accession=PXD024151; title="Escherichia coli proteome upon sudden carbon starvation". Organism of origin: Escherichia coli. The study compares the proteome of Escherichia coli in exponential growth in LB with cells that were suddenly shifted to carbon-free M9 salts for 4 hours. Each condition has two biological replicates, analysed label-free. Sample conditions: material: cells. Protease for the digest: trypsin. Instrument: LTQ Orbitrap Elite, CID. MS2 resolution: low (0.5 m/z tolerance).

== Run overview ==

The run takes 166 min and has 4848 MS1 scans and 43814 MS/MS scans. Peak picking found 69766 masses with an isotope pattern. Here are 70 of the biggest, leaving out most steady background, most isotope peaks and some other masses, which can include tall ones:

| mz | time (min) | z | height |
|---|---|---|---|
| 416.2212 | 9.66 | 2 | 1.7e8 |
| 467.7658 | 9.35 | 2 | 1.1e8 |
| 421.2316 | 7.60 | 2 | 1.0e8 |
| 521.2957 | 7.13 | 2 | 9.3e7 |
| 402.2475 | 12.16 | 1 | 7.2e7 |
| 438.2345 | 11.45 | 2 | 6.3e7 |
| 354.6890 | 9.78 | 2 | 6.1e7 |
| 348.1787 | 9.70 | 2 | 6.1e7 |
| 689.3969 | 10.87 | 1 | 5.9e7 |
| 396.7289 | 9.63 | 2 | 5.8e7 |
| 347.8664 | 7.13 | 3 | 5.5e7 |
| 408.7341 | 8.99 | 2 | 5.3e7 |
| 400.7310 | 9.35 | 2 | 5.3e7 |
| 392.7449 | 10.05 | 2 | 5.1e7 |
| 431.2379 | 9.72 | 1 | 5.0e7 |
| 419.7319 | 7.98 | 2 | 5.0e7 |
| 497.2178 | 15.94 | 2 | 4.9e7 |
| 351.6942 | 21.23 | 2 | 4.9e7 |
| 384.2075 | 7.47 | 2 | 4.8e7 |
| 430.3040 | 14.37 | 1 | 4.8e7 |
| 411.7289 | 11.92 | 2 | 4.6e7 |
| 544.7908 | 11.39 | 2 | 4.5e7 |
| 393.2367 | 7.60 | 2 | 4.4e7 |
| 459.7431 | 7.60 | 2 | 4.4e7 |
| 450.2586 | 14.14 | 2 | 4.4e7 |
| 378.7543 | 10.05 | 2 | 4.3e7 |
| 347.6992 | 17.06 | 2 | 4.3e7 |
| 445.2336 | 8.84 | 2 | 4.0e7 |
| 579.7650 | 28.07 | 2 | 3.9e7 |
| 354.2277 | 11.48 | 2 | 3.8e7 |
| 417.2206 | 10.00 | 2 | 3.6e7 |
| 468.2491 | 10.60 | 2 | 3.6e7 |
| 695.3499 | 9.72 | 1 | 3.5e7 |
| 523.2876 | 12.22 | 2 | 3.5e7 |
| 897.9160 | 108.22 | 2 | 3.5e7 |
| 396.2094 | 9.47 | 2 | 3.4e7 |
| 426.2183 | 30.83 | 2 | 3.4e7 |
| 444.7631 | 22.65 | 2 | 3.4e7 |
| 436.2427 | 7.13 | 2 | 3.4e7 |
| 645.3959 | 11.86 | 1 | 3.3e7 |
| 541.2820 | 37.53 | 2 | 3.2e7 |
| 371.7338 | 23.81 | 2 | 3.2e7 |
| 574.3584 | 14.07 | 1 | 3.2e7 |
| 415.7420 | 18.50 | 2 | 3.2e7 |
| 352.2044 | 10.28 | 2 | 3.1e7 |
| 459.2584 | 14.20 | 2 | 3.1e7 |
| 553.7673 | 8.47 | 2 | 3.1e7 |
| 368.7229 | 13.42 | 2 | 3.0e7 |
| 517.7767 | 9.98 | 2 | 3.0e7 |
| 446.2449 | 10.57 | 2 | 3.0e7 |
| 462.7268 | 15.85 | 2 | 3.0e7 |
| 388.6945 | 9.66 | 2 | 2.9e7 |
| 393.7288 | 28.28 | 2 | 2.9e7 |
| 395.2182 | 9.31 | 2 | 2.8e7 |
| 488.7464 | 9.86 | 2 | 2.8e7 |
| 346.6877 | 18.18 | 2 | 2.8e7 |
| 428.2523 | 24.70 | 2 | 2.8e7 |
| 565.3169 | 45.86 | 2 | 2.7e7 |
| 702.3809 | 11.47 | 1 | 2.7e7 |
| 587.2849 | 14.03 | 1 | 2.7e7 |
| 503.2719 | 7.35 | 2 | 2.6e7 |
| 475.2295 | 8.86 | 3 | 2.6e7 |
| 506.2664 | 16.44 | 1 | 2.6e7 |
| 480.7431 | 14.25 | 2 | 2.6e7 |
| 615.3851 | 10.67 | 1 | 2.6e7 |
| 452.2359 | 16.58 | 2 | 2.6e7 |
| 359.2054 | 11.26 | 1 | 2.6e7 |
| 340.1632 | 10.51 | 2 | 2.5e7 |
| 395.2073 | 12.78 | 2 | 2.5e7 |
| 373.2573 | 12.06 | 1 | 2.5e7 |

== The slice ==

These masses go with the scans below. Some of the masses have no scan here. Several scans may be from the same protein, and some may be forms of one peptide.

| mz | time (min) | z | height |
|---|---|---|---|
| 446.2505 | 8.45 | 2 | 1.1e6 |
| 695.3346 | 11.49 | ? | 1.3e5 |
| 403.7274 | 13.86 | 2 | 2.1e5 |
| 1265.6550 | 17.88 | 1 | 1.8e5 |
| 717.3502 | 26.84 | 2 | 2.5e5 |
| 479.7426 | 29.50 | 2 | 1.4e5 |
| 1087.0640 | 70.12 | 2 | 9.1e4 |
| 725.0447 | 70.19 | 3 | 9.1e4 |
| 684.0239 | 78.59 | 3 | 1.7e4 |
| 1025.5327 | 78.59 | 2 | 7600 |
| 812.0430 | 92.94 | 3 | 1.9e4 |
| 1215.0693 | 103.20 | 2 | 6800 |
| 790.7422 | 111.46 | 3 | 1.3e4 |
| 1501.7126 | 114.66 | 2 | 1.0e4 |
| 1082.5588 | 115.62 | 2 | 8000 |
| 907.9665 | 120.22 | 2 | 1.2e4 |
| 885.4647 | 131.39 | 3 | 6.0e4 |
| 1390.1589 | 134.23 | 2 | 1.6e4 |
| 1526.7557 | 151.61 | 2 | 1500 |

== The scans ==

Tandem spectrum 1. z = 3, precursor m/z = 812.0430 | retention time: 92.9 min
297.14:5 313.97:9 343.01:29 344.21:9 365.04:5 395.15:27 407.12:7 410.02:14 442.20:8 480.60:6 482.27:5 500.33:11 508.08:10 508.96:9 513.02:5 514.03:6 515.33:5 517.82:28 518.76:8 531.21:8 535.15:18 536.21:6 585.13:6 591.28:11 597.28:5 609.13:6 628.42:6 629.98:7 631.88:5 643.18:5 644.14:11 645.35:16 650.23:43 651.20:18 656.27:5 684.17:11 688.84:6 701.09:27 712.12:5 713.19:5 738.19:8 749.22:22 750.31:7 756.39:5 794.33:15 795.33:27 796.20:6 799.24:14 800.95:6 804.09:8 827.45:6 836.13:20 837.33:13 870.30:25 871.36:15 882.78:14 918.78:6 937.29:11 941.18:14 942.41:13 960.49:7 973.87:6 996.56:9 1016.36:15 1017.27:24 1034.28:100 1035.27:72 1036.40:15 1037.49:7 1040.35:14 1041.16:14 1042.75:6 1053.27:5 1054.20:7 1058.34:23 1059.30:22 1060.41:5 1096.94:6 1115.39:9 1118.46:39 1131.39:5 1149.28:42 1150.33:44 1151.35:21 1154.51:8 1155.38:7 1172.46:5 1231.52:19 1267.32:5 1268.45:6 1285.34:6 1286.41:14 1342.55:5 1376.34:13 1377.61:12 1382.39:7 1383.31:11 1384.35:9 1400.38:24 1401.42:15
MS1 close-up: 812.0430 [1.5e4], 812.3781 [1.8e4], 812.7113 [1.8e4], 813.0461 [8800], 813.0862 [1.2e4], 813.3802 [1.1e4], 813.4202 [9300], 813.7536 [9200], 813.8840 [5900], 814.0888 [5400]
Top candidate: EAMQAGAHYVGGLDPTSVDGAMEK
Match confidence: 99%
Next best: none
Source protein: Uncharacterized protein YahJ (yahJ, P77554)
Peak labels: 407.12 (y3); 535.15 (y5); 650.23 (y6); 749.22 (y7); 836.13 (y8); 937.29 (y9); 1034.28 (y10); 517.82 (y10^2); 1149.28 (y11); 1376.34 (y14); 688.84 (y14^2); 738.19 (y15^2); 531.21 (b5); 1058.34 (b10); 1115.39 (b11); 1172.46 (b12); 1285.34 (b13); 643.18 (b13^2); 1400.38 (b14); 701.09 (b14^2); 1016.36 (y10-18); 1017.27 (y10-17); 1131.39 (y11-18); 313.97 (b3-18); 513.02 (b5-18); 514.03 (b5-17); 1040.35 (b10-18); 941.18 (b9-18 or b19-18^2); 536.21 (y5 isotope); 651.20 (y6 isotope); 750.31 (y7 isotope); 837.33 (y8 isotope); 1035.27 (y10 isotope); 1401.42 (b14 isotope)

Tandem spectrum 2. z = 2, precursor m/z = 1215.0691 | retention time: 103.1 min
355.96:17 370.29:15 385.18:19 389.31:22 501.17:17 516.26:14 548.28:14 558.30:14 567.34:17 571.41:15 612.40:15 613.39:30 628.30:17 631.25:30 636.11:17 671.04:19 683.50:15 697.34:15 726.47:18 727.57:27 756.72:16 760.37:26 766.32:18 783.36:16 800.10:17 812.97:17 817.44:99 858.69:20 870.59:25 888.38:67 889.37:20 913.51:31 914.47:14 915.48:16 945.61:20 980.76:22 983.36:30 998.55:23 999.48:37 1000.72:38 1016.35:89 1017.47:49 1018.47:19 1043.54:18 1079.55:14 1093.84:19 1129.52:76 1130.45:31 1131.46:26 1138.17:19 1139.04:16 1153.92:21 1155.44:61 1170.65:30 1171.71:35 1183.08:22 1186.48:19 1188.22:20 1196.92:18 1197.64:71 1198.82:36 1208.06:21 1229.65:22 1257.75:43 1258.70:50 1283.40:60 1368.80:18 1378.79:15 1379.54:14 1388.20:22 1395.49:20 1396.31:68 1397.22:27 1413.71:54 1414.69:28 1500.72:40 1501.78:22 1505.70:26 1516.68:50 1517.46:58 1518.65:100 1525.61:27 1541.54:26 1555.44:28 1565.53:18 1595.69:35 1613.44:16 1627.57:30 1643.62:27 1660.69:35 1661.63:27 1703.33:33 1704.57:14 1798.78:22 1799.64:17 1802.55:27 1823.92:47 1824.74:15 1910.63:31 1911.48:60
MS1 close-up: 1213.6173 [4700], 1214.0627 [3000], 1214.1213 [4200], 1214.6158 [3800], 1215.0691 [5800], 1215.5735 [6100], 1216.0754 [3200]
Top candidate: QQVYSYC[Carbamidomethyl]NEQLQAGEEIELK
Match confidence: 99%
Next best: none
Source protein: Nucleoid-associated protein YejK (yejK, P33920)
Peak labels: 389.31 (y3); 631.25 (y5); 760.37 (y6); 817.44 (y7); 888.38 (y8); 1016.35 (y9); 1129.52 (y10); 1257.75 (y11); 1500.72 (y13); 1660.69 (y14); 1823.92 (y15); 1910.63 (y16); 355.96 (b3); 1043.54 (b8); 1413.71 (b11); 1541.54 (b12); 1798.78 (b15); 613.39 (y5-18); 998.55 (y9-18); 501.17 (b4-18); 1155.44 (b9-17); 1395.49 (b11-18); 889.37 (y8 isotope); 1017.47 (y9 isotope); 1130.45 (y10 isotope); 1414.69 (b11 isotope); 1501.78 (y13 isotope); 1661.63 (y14 isotope); 1799.64 (b15 isotope); 1824.74 (y15 isotope)

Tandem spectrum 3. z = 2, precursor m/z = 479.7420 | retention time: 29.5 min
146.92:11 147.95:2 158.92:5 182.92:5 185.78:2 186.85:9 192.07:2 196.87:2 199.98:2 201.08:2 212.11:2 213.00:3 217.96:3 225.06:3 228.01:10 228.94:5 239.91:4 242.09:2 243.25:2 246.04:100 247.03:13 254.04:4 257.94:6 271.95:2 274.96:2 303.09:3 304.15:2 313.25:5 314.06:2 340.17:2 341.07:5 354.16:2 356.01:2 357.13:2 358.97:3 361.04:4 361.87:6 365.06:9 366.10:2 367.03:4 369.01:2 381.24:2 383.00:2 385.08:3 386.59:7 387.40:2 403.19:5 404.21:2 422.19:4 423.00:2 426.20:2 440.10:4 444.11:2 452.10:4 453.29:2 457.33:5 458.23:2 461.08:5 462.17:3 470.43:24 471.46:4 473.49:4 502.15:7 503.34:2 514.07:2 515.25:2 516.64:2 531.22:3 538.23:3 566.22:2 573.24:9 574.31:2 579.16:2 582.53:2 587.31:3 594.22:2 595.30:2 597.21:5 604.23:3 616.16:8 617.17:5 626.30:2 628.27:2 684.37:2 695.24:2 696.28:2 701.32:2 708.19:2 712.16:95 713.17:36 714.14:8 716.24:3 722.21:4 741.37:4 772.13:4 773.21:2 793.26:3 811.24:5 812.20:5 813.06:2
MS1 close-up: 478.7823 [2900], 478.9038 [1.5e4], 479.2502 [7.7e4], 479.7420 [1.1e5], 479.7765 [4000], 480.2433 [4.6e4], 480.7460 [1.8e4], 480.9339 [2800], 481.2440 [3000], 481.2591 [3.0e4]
Top candidate: DAAQAHFAK
Match confidence: 99%
Next best: none
Source protein: Fe/S biogenesis protein NfuA (nfuA, P63022)
Peak labels: 146.92 (y1); 217.96 (y2); 365.06 (y3); 502.15 (y4); 573.24 (y5); 701.32 (y6); 186.85 (b2); 257.94 (b3); 594.22 (b6); 239.91 (b3-18); 369.01 (b4-17); 440.10 (b5-17); 158.92 (a2); 470.43 (parent-18^2); 366.10 (y3 isotope); 503.34 (y4 isotope); 574.31 (y5 isotope)

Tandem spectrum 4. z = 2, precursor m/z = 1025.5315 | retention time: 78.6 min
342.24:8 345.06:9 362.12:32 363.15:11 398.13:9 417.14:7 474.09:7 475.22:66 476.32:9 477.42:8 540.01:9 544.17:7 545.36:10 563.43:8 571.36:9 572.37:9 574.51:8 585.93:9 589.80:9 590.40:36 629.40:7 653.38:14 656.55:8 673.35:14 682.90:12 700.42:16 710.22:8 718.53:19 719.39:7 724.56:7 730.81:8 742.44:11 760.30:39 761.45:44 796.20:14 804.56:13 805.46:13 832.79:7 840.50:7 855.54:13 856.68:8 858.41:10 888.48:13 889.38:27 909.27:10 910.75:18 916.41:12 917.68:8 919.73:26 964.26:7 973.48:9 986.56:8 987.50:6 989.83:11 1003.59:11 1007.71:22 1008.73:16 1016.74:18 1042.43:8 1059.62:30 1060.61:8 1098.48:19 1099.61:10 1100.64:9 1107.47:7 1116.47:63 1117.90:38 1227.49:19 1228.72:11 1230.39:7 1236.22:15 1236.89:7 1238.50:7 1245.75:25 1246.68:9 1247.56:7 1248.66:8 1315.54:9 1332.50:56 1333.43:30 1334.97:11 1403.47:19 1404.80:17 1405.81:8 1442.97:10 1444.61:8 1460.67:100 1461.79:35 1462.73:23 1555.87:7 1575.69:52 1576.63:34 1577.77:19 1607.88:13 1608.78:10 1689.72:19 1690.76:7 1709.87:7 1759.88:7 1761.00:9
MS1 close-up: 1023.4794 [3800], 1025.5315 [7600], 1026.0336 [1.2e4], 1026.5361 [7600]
Top candidate: VIETFGASEGGNKGIDIAGSK
Match confidence: 99%
Next best: none
Source protein: Murein hydrolase activator NlpD (nlpD, P0ADA3)
Peak labels: 362.12 (y4); 475.22 (y5); 760.30 (y8); 888.48 (y9); 1059.62 (y11); 1116.47 (y12); 1245.75 (y13); 1332.50 (y14); 1403.47 (y15); 1460.67 (y16); 1607.88 (y17); 804.56 (y17^2); 919.73 (y19^2); 342.24 (b3); 718.53 (b7); 805.46 (b8); 1575.69 (b16); 1759.88 (b18); 345.06 (y4-17); 742.44 (y8-18); 1042.43 (y11-17); 1098.48 (y12-18); 1227.49 (y13-18); 1315.54 (y14-17); 629.40 (b6-18); 700.42 (b7-18); 916.41 (b9-18); 973.48 (b10-18); 590.40 (y6 or b5); 1016.74 (parent-18^2); 363.15 (y4 isotope); 476.32 (y5 isotope); 719.39 (b7 isotope); 1060.61 (y11 isotope); 1099.61 (y12-18 isotope); 1246.68 (y13 isotope); 1333.43 (y14 isotope); 1461.79 (y16 isotope); 1576.63 (b16 isotope); 1608.78 (y17 isotope); 1761.00 (b18 isotope)

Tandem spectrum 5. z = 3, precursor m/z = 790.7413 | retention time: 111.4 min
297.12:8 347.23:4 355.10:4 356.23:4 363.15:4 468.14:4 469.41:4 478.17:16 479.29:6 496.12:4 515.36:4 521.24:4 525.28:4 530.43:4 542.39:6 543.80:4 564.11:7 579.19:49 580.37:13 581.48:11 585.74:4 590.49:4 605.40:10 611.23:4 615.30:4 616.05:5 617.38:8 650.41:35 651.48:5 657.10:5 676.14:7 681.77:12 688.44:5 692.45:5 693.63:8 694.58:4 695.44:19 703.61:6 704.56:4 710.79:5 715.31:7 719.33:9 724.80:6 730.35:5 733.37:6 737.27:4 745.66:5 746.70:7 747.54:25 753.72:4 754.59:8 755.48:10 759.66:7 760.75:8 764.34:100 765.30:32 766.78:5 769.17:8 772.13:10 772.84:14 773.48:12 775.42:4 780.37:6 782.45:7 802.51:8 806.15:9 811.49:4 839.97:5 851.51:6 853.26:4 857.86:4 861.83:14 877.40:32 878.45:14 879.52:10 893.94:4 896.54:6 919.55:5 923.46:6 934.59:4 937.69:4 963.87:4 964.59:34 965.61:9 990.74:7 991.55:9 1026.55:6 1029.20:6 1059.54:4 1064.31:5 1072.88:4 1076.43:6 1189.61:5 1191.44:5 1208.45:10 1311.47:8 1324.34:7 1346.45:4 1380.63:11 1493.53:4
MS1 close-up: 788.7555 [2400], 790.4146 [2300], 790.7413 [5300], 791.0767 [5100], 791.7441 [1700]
Top candidate: APKPGAELLLGDDESINATMTAR
Match confidence: 99%
Next best: none
Source protein: S-adenosylmethionine:tRNA ribosyltransferase-isomerase (queA, P0A7G0)
Peak labels: 347.23 (y3); 478.17 (y4); 579.19 (y5); 650.41 (y6); 877.40 (y8); 964.59 (y9); 1208.45 (y11); 1380.63 (y13); 297.12 (b3); 896.54 (b18^2); 1076.43 (y10-17); 681.77 (y13-18^2); 747.54 (y14^2 or b15^2); 764.34 (y7 or b8); 479.29 (y4 isotope); 580.37 (y5 isotope); 651.48 (y6 isotope); 878.45 (y8 isotope); 965.61 (y9 isotope)

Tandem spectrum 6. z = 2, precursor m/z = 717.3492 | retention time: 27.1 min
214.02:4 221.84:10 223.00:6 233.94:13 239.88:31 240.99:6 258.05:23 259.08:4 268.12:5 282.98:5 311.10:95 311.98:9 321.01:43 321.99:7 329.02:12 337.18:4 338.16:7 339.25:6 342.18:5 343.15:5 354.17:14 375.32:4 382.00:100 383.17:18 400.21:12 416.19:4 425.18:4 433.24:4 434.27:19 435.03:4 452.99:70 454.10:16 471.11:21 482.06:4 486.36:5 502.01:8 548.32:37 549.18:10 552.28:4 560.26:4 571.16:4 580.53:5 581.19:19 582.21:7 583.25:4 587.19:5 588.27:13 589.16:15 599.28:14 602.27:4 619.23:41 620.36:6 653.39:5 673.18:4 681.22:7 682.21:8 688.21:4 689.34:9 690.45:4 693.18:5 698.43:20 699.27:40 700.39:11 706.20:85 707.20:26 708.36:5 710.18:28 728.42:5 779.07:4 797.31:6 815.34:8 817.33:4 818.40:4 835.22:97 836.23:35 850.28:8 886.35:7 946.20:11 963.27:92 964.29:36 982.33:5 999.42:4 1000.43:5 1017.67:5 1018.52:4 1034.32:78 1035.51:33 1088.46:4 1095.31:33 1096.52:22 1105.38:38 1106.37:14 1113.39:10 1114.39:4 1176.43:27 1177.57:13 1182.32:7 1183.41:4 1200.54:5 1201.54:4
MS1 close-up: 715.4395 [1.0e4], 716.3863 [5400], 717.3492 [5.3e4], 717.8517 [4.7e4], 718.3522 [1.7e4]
Top candidate: EQAAAQESANLSSK
Match confidence: 99%
Next best: none
Source protein: Alanine--tRNA ligase (alaS, P00957)
Peak labels: 233.94 (y2); 321.01 (y3); 434.27 (y4); 548.32 (y5); 619.23 (y6); 706.20 (y7); 835.22 (y8); 963.27 (y9); 482.06 (y9^2); 1034.32 (y10); 1105.38 (y11); 1176.43 (y12); 589.16 (y12^2); 258.05 (b2); 329.02 (b3); 400.21 (b4); 471.11 (b5); 599.28 (b6); 815.34 (b8); 886.35 (b9); 1000.43 (b10); 1113.39 (b11); 1200.54 (b12); 416.19 (y4-18); 688.21 (y7-18); 817.33 (y8-18); 946.20 (y9-17); 1088.46 (y11-17); 239.88 (b2-18); 382.00 (b4-18); 452.99 (b5-18); 581.19 (b6-18); 710.18 (b7-18); 982.33 (b10-18); 1095.31 (b11-18); 1182.32 (b12-18); 571.16 (a6); 383.17 (b4-18 isotope); 549.18 (y5 isotope); 620.36 (y6 isotope); 707.20 (y7 isotope); 836.23 (y8 isotope); 964.29 (y9 isotope); 1035.51 (y10 isotope); 1106.37 (y11 isotope); 1114.39 (b11 isotope); 1177.57 (y12 isotope); 1201.54 (b12 isotope)

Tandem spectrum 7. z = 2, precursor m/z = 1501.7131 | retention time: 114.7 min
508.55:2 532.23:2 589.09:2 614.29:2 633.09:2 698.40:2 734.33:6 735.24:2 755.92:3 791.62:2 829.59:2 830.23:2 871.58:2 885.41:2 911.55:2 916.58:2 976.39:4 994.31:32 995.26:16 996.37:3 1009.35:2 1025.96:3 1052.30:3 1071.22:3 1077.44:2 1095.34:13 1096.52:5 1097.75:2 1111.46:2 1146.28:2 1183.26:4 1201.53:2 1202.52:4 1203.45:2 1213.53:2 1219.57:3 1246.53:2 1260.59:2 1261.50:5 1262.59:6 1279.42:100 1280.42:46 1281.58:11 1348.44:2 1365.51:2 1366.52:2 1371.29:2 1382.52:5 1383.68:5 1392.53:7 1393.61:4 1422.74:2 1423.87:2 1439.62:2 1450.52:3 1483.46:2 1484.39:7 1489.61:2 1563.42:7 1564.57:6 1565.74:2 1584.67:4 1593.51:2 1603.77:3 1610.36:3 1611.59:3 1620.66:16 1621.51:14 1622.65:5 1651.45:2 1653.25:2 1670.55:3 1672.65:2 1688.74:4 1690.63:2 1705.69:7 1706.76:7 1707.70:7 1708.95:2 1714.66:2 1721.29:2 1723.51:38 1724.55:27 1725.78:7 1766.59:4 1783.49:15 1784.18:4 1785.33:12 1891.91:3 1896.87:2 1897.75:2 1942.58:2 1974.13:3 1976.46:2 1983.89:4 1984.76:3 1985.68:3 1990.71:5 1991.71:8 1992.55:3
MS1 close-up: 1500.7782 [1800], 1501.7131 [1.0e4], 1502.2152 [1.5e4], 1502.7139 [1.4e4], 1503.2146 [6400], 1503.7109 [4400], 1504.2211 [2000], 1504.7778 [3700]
Top candidate: MLIANATGC[Carbamidomethyl]SSIYGGNLPSTPYTTDANGR
Match confidence: 90%
Next best: none
Source protein: Probable pyruvate-flavodoxin oxidoreductase (ydbK, P52647)
Peak labels: 532.23 (y5); 633.09 (y6); 734.33 (y7); 994.31 (y9); 1095.34 (y10); 1279.42 (y12); 1392.53 (y13); 1620.66 (y16); 1783.49 (y17); 1983.89 (y19); 614.29 (b6); 1219.57 (b12); 1382.52 (b13); 1723.51 (b17); 976.39 (y9-18); 1261.50 (y12-18); 1489.61 (y14-17); 1766.59 (y17-17); 1202.52 (b12-17); 1365.51 (b13-17); 1705.69 (b17-18); 1990.71 (b20-18); 1991.71 (b20-17); 735.24 (y7 isotope); 995.26 (y9 isotope); 1096.52 (y10 isotope); 1203.45 (b12-17 isotope); 1280.42 (y12 isotope); 1393.61 (y13 isotope); 1621.51 (y16 isotope); 1724.55 (b17 isotope); 1984.76 (y19 isotope); 1992.55 (b20-17 isotope)

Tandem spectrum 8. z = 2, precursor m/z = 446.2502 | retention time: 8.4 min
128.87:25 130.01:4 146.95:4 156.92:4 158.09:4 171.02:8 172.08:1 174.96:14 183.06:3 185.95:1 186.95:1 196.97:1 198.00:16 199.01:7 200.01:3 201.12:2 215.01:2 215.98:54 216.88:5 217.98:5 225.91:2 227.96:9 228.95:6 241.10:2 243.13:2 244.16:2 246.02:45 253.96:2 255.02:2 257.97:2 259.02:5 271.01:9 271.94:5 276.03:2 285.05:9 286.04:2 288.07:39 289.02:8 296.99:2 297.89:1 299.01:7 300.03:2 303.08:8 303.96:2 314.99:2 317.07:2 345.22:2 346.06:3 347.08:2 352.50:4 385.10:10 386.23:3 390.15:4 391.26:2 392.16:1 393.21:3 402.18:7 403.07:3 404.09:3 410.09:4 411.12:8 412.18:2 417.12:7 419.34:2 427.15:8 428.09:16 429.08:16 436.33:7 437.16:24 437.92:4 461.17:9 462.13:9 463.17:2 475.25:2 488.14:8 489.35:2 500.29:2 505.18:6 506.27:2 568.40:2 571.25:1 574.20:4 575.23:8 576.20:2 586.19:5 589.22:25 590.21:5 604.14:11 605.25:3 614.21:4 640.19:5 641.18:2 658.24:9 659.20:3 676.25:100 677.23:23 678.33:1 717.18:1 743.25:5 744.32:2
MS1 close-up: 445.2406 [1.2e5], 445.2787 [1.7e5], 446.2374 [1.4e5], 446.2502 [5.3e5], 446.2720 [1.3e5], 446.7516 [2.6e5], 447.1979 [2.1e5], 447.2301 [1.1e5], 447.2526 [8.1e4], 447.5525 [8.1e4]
Top candidate: SKSTAEIR
Match confidence: 99%
Next best: none
Source protein: Alanine--tRNA ligase (alaS, P00957)
Peak labels: 174.96 (y1); 288.07 (y2); 417.12 (y3); 488.14 (y4); 589.22 (y5); 676.25 (y6); 215.98 (b2); 303.08 (b3); 404.09 (b4); 604.14 (b6); 271.01 (y2-17); 658.24 (y6-18); 198.00 (b2-18); 285.05 (b3-18); 586.19 (b6-18); 437.16 (parent-18^2); 590.21 (y5 isotope); 605.25 (b6 isotope); 677.23 (y6 isotope)

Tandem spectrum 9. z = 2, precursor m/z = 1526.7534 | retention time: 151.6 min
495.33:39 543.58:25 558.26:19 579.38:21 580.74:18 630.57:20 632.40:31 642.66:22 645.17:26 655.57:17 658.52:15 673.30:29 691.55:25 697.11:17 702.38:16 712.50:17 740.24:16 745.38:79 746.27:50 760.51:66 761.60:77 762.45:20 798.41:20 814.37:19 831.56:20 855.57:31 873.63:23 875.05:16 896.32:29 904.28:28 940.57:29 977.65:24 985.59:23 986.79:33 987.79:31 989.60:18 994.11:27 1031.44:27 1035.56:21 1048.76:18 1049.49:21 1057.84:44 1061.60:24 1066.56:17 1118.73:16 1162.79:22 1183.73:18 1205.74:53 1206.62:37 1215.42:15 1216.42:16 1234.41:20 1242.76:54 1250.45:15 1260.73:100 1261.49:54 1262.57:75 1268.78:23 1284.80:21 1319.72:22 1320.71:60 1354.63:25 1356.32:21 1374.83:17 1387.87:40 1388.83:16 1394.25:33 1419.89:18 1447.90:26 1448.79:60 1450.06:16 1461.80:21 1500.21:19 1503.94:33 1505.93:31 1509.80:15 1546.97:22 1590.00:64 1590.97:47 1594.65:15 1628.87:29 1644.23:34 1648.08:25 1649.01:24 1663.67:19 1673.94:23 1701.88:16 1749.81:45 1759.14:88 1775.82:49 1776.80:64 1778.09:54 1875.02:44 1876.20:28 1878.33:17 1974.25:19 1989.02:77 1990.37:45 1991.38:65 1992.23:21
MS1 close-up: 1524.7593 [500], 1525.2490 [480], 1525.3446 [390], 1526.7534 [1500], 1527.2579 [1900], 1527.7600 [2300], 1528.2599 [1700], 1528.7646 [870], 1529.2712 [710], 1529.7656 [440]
Top candidate: QTGC[Carbamidomethyl]AMLC[Carbamidomethyl]AANVQEAQDFALISQIATLK
Match confidence: 90%
Next best: none
Source protein: Probable pyruvate-flavodoxin oxidoreductase (ydbK, P52647)
Peak labels: 673.30 (y6); 760.51 (y7); 873.63 (y8); 986.79 (y9); 1057.84 (y10); 1319.72 (y12); 1447.90 (y13); 1648.08 (y15); 1775.82 (y16); 1875.02 (y17); 1989.02 (y18); 745.38 (b7-17); 904.28 (b8-18); 1649.01 (y15 isotope); 1776.80 (y16 isotope); 1876.20 (y17 isotope)

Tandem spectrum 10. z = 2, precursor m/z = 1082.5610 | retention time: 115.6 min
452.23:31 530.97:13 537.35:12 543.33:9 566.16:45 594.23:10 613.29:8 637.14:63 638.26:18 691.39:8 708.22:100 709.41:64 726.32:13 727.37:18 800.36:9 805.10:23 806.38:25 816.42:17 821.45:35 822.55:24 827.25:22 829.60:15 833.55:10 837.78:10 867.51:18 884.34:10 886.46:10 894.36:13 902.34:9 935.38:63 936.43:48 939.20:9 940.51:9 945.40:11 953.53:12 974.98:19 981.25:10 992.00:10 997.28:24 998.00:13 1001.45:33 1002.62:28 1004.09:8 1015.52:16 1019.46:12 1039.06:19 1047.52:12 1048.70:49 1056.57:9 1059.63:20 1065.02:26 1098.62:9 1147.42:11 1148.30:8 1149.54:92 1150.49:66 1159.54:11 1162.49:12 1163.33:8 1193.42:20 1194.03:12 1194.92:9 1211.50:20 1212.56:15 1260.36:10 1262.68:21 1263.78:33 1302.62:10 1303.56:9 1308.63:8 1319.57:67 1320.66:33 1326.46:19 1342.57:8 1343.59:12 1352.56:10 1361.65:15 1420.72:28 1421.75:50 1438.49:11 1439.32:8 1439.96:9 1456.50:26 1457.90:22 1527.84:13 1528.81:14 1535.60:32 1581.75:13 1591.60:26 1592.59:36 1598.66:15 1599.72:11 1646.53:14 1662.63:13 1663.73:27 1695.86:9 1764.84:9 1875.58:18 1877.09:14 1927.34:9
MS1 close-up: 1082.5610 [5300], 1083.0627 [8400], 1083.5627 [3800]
Top candidate: SEALTAGNTGLTLNIAANYGGR
Match confidence: 99%
Next best: none
Source protein: Ditrans,polycis-undecaprenyl-diphosphate synthase ((2E,6E)-farnesyl-diphosphate specific) (uppS, P60474)
Peak labels: 452.23 (y4); 566.16 (y5); 637.14 (y6); 708.22 (y7); 821.45 (y8); 935.38 (y9); 1048.70 (y10); 1149.54 (y11); 1262.68 (y12); 1319.57 (y13); 1420.72 (y14); 1591.60 (y16); 1662.63 (y17); 1877.09 (y19); 939.20 (y19^2); 1039.06 (y21^2); 902.34 (b10); 1015.52 (b11); 1343.59 (b14); 1456.50 (b15); 1527.84 (b16); 1598.66 (b17); 1302.62 (y13-17); 726.32 (b8-18); 727.37 (b8-17); 827.25 (b9-18); 884.34 (b10-18); 1211.50 (b13-18); 1581.75 (b17-17); 638.26 (y6 isotope); 822.55 (y8 isotope); 936.43 (y9 isotope); 1150.49 (y11 isotope); 1303.56 (y13-17 isotope); 1320.66 (y13 isotope); 1528.81 (b16 isotope); 1599.72 (b17 isotope)

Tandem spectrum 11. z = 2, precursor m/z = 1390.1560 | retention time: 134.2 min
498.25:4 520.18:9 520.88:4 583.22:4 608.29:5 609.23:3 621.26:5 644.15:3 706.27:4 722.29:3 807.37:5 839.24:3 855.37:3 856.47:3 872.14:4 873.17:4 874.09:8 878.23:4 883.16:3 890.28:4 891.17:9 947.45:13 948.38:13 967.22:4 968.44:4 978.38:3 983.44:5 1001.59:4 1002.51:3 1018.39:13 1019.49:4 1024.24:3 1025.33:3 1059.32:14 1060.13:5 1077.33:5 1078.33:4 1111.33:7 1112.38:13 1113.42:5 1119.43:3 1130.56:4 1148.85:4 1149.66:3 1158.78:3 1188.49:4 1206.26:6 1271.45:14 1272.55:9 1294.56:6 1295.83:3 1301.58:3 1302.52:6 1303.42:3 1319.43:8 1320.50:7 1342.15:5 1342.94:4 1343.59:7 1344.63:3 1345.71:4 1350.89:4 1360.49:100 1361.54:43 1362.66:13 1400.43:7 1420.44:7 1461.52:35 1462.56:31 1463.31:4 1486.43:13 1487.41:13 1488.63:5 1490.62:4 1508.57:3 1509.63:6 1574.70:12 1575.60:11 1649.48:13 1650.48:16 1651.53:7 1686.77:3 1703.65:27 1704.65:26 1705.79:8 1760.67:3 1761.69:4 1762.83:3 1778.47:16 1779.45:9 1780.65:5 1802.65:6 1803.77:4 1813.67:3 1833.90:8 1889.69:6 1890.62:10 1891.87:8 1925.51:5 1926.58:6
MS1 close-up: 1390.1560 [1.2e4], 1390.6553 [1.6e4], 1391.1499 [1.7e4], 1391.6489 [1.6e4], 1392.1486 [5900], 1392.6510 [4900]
Top candidate: TSQLITPLFEYSGAC[Carbamidomethyl]SGC[Carbamidomethyl]GETPYIK
Match confidence: 99%
Next best: none
Source protein: Probable pyruvate-flavodoxin oxidoreductase (ydbK, P52647)
Peak labels: 520.18 (y4); 621.26 (y5); 807.37 (y7); 967.22 (y8); 1024.24 (y9); 1111.33 (y10); 1271.45 (y11); 1486.43 (y14); 1649.48 (y15); 1778.47 (y16); 1925.51 (y17); 644.15 (b6); 1001.59 (b9); 1130.56 (b10); 1508.57 (b14); 1760.67 (y16-18); 1059.32 (y19-18^2); 983.44 (b9-18); 1112.38 (b10-18); 1420.44 (b13-17); 1490.62 (b14-18); 1650.48 (b15-18); 1272.55 (y11 isotope); 1487.41 (y14 isotope); 1779.45 (y16 isotope); 1926.58 (y17 isotope)

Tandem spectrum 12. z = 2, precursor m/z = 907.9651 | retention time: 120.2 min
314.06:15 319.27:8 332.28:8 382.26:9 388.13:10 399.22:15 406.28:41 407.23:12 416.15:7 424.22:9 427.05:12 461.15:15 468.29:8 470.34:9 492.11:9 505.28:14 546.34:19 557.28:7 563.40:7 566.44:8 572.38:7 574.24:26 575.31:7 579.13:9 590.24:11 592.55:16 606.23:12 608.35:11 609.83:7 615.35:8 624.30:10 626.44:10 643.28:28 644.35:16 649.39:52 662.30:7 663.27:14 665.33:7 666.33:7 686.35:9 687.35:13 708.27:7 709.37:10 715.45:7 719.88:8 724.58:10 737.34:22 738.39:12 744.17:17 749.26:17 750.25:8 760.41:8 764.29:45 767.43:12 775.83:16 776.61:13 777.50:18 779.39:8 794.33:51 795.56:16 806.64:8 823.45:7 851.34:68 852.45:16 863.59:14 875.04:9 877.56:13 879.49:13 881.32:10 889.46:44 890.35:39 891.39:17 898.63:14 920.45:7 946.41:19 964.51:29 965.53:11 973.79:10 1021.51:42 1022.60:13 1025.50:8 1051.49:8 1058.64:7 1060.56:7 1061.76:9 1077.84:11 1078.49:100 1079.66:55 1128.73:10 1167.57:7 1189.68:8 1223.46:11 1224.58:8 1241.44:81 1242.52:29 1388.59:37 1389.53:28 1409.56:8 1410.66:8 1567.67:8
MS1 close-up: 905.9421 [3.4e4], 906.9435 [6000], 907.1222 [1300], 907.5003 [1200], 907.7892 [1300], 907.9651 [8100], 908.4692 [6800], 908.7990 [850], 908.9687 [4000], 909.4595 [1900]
Top candidate: LEALFYGLGSDGSVSATK
Match confidence: 99%
Next best: none
Source protein: Probable pyruvate-flavodoxin oxidoreductase (ydbK, P52647)
Peak labels: 319.27 (y3); 406.28 (y4); 505.28 (y5); 649.39 (y7); 764.29 (y8); 851.34 (y9); 1021.51 (y11); 1078.49 (y12); 1241.44 (y13); 1388.59 (y14); 314.06 (b3); 427.05 (b4); 574.24 (b5); 737.34 (b6); 794.33 (b7); 964.51 (b9); 1051.49 (b10); 1223.46 (b12); 1409.56 (b14); 1567.67 (b16); 388.13 (y4-18); 1060.56 (y12-18); 557.28 (b5-17); 889.46 (b8-18); 946.41 (b9-18); 399.22 (a4); 546.34 (a5); 709.37 (a6); 879.49 (a8); 407.23 (y4 isotope); 738.39 (b6 isotope); 852.45 (y9 isotope); 965.53 (b9 isotope); 1022.60 (y11 isotope); 1079.66 (y12 isotope); 1242.52 (y13 isotope); 1389.53 (y14 isotope); 1410.66 (b14 isotope)

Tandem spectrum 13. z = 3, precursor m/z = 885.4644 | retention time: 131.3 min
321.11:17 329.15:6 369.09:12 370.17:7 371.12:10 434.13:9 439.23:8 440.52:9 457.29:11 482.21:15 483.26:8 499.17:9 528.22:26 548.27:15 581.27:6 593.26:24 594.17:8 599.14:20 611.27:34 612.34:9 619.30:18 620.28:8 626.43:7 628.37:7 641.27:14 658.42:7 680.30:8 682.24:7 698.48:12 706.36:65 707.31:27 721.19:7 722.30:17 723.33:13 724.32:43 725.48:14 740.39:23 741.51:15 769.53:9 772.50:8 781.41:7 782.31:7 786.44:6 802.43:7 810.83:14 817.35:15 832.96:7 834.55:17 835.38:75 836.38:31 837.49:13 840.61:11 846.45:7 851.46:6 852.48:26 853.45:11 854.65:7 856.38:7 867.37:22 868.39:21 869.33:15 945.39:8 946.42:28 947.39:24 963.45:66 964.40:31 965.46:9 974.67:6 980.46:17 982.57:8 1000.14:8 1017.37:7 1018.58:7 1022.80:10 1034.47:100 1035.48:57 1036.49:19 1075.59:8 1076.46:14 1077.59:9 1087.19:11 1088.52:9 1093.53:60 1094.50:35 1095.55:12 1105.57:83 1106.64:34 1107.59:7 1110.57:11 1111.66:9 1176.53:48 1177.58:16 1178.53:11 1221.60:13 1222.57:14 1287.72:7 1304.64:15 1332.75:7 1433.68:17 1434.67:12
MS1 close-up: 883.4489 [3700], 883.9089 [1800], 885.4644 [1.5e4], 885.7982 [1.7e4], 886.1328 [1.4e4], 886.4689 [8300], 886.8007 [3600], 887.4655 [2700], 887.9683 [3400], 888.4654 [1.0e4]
Relative to scan 6, the neutral mass is about 1220.69 Da heavier. Shared peaks include that scan's y5, y6, y7, y8, y9, y10, y11 and y12.
Top candidate: [Gln->pyro-Glu]-QLEKELQQLKEQAAAQESANLSSK
Match confidence: 99%
Next best: none
Source protein: Alanine--tRNA ligase (alaS, P00957)
Peak labels: 321.11 (y3); 434.13 (y4); 548.27 (y5); 619.30 (y6); 706.36 (y7); 835.38 (y8); 963.45 (y9); 1034.47 (y10); 1105.57 (y11); 1176.53 (y12); 1304.64 (y13); 1433.68 (y14); 781.41 (y15^2); 1022.80 (y19^2); 1087.19 (y20^2); 482.21 (b4); 611.27 (b5); 724.32 (b6); 852.48 (b7); 980.46 (b8); 1093.53 (b9); 1221.60 (b10); 740.39 (b12^2); 846.45 (b15^2); 1018.58 (b18^2); 817.35 (y8-18); 945.39 (y9-18); 946.42 (y9-17); 1017.37 (y10-17); 1088.52 (y11-17); 772.50 (y15-18^2); 593.26 (b5-18); 1075.59 (b9-18); 1332.75 (b11-18); 810.83 (b14^2 or y22^3); 594.17 (b5-18 isotope); 612.34 (b5 isotope); 620.28 (y6 isotope); 725.48 (b6 isotope); 836.38 (y8 isotope); 853.45 (b7 isotope); 964.40 (y9 isotope); 1035.48 (y10 isotope); 1094.50 (b9 isotope); 1106.64 (y11 isotope); 1177.58 (y12 isotope); 1434.67 (y14 isotope)

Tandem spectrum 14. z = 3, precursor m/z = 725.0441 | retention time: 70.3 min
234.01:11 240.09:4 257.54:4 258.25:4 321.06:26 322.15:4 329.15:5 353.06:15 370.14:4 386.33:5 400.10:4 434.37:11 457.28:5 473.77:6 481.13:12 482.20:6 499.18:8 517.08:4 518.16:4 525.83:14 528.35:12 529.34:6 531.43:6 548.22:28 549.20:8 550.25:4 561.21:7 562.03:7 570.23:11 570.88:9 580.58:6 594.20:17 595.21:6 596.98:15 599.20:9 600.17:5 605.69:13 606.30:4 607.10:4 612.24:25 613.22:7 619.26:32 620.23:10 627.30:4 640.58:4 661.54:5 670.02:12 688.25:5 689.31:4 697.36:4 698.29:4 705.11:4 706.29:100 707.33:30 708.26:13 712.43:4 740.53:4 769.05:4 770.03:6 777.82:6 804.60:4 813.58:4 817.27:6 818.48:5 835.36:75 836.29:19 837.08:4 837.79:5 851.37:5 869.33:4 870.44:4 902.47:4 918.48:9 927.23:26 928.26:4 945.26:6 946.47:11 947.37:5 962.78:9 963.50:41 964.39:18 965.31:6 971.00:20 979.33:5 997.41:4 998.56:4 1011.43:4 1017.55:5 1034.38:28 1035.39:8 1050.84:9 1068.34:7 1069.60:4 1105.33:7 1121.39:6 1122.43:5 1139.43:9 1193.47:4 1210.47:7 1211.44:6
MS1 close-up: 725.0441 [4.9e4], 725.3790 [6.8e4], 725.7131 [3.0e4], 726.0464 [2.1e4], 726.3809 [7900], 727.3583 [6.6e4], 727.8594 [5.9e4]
Relative to scan 6, the neutral mass is about 739.43 Da heavier. The peaks in common include that scan's y2, y3, y5, y6, y7, y8, y9 and y10. Moved by the same mass: that scan's b2 to 997.41 (b8 here), b4 to 1139.43 (b10 here), b5 to 1210.47 (b11 here).
Top candidate: ELQQLKEQAAAQESANLSSK
Match confidence: 99%
Next best: none
Source protein: Alanine--tRNA ligase (alaS, P00957)
Peak labels: 234.01 (y2); 321.06 (y3); 548.22 (y5); 619.26 (y6); 706.29 (y7); 835.36 (y8); 963.50 (y9); 1034.38 (y10); 499.18 (b4); 612.24 (b5); 869.33 (b7); 997.41 (b8); 1139.43 (b10); 570.23 (b10^2); 1210.47 (b11); 605.69 (b11^2); 670.02 (b12^2); 777.82 (b14^2); 870.44 (b16^2); 927.23 (b17^2); 688.25 (y7-18); 353.06 (b3-18); 481.13 (b4-18); 594.20 (b5-18); 851.37 (b7-18); 596.98 (b11-18^2); 549.20 (y5 isotope); 613.22 (b5 isotope); 620.23 (y6 isotope); 707.33 (y7 isotope); 836.29 (y8 isotope); 964.39 (y9 isotope); 1035.39 (y10 isotope); 1211.44 (b11 isotope)

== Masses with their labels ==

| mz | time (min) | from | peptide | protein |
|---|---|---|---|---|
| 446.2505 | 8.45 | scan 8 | SKSTAEIR | alaS |
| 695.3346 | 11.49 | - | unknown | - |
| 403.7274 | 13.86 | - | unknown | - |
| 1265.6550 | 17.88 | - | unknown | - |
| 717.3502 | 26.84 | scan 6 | EQAAAQESANLSSK | alaS |
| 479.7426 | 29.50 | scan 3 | DAAQAHFAK | nfuA |
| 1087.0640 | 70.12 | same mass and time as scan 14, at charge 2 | ELQQLKEQAAAQESANLSSK | alaS |
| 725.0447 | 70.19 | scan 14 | ELQQLKEQAAAQESANLSSK | alaS |
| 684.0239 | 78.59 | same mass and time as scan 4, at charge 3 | VIETFGASEGGNKGIDIAGSK | nlpD |
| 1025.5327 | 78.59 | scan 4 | VIETFGASEGGNKGIDIAGSK | nlpD |
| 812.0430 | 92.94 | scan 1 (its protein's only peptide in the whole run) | EAMQAGAHYVGGLDPTSVDGAMEK | yahJ (rests on one peptide) |
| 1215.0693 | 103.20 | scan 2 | QQVYSYC[Carbamidomethyl]NEQLQAGEEIELK | yejK |
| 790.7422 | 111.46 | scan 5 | APKPGAELLLGDDESINATMTAR | queA |
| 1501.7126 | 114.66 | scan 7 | MLIANATGC[Carbamidomethyl]SSIYGGNLPSTPYTTDANGR | ydbK |
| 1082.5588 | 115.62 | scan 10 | SEALTAGNTGLTLNIAANYGGR | uppS |
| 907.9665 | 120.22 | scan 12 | LEALFYGLGSDGSVSATK | ydbK |
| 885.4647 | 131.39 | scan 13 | [Gln->pyro-Glu]-QLEKELQQLKEQAAAQESANLSSK | alaS |
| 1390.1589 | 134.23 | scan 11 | TSQLITPLFEYSGAC[Carbamidomethyl]SGC[Carbamidomethyl]GETPYIK | ydbK |
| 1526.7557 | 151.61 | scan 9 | QTGC[Carbamidomethyl]AMLC[Carbamidomethyl]AANVQEAQDFALISQIATLK | ydbK |

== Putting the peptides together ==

- Scans 6, 8, 13 and 14: 4 peptides of Alanine--tRNA ligase (alaS, P00957). These scans cover residues 2-9 and 741-764 of its 876 residues.
- Scans 7, 9, 11 and 12: 4 peptides of Probable pyruvate-flavodoxin oxidoreductase (ydbK, P52647). These scans cover residues 131-158, 418-435, 805-829 and 839-867 of its 1174 residues.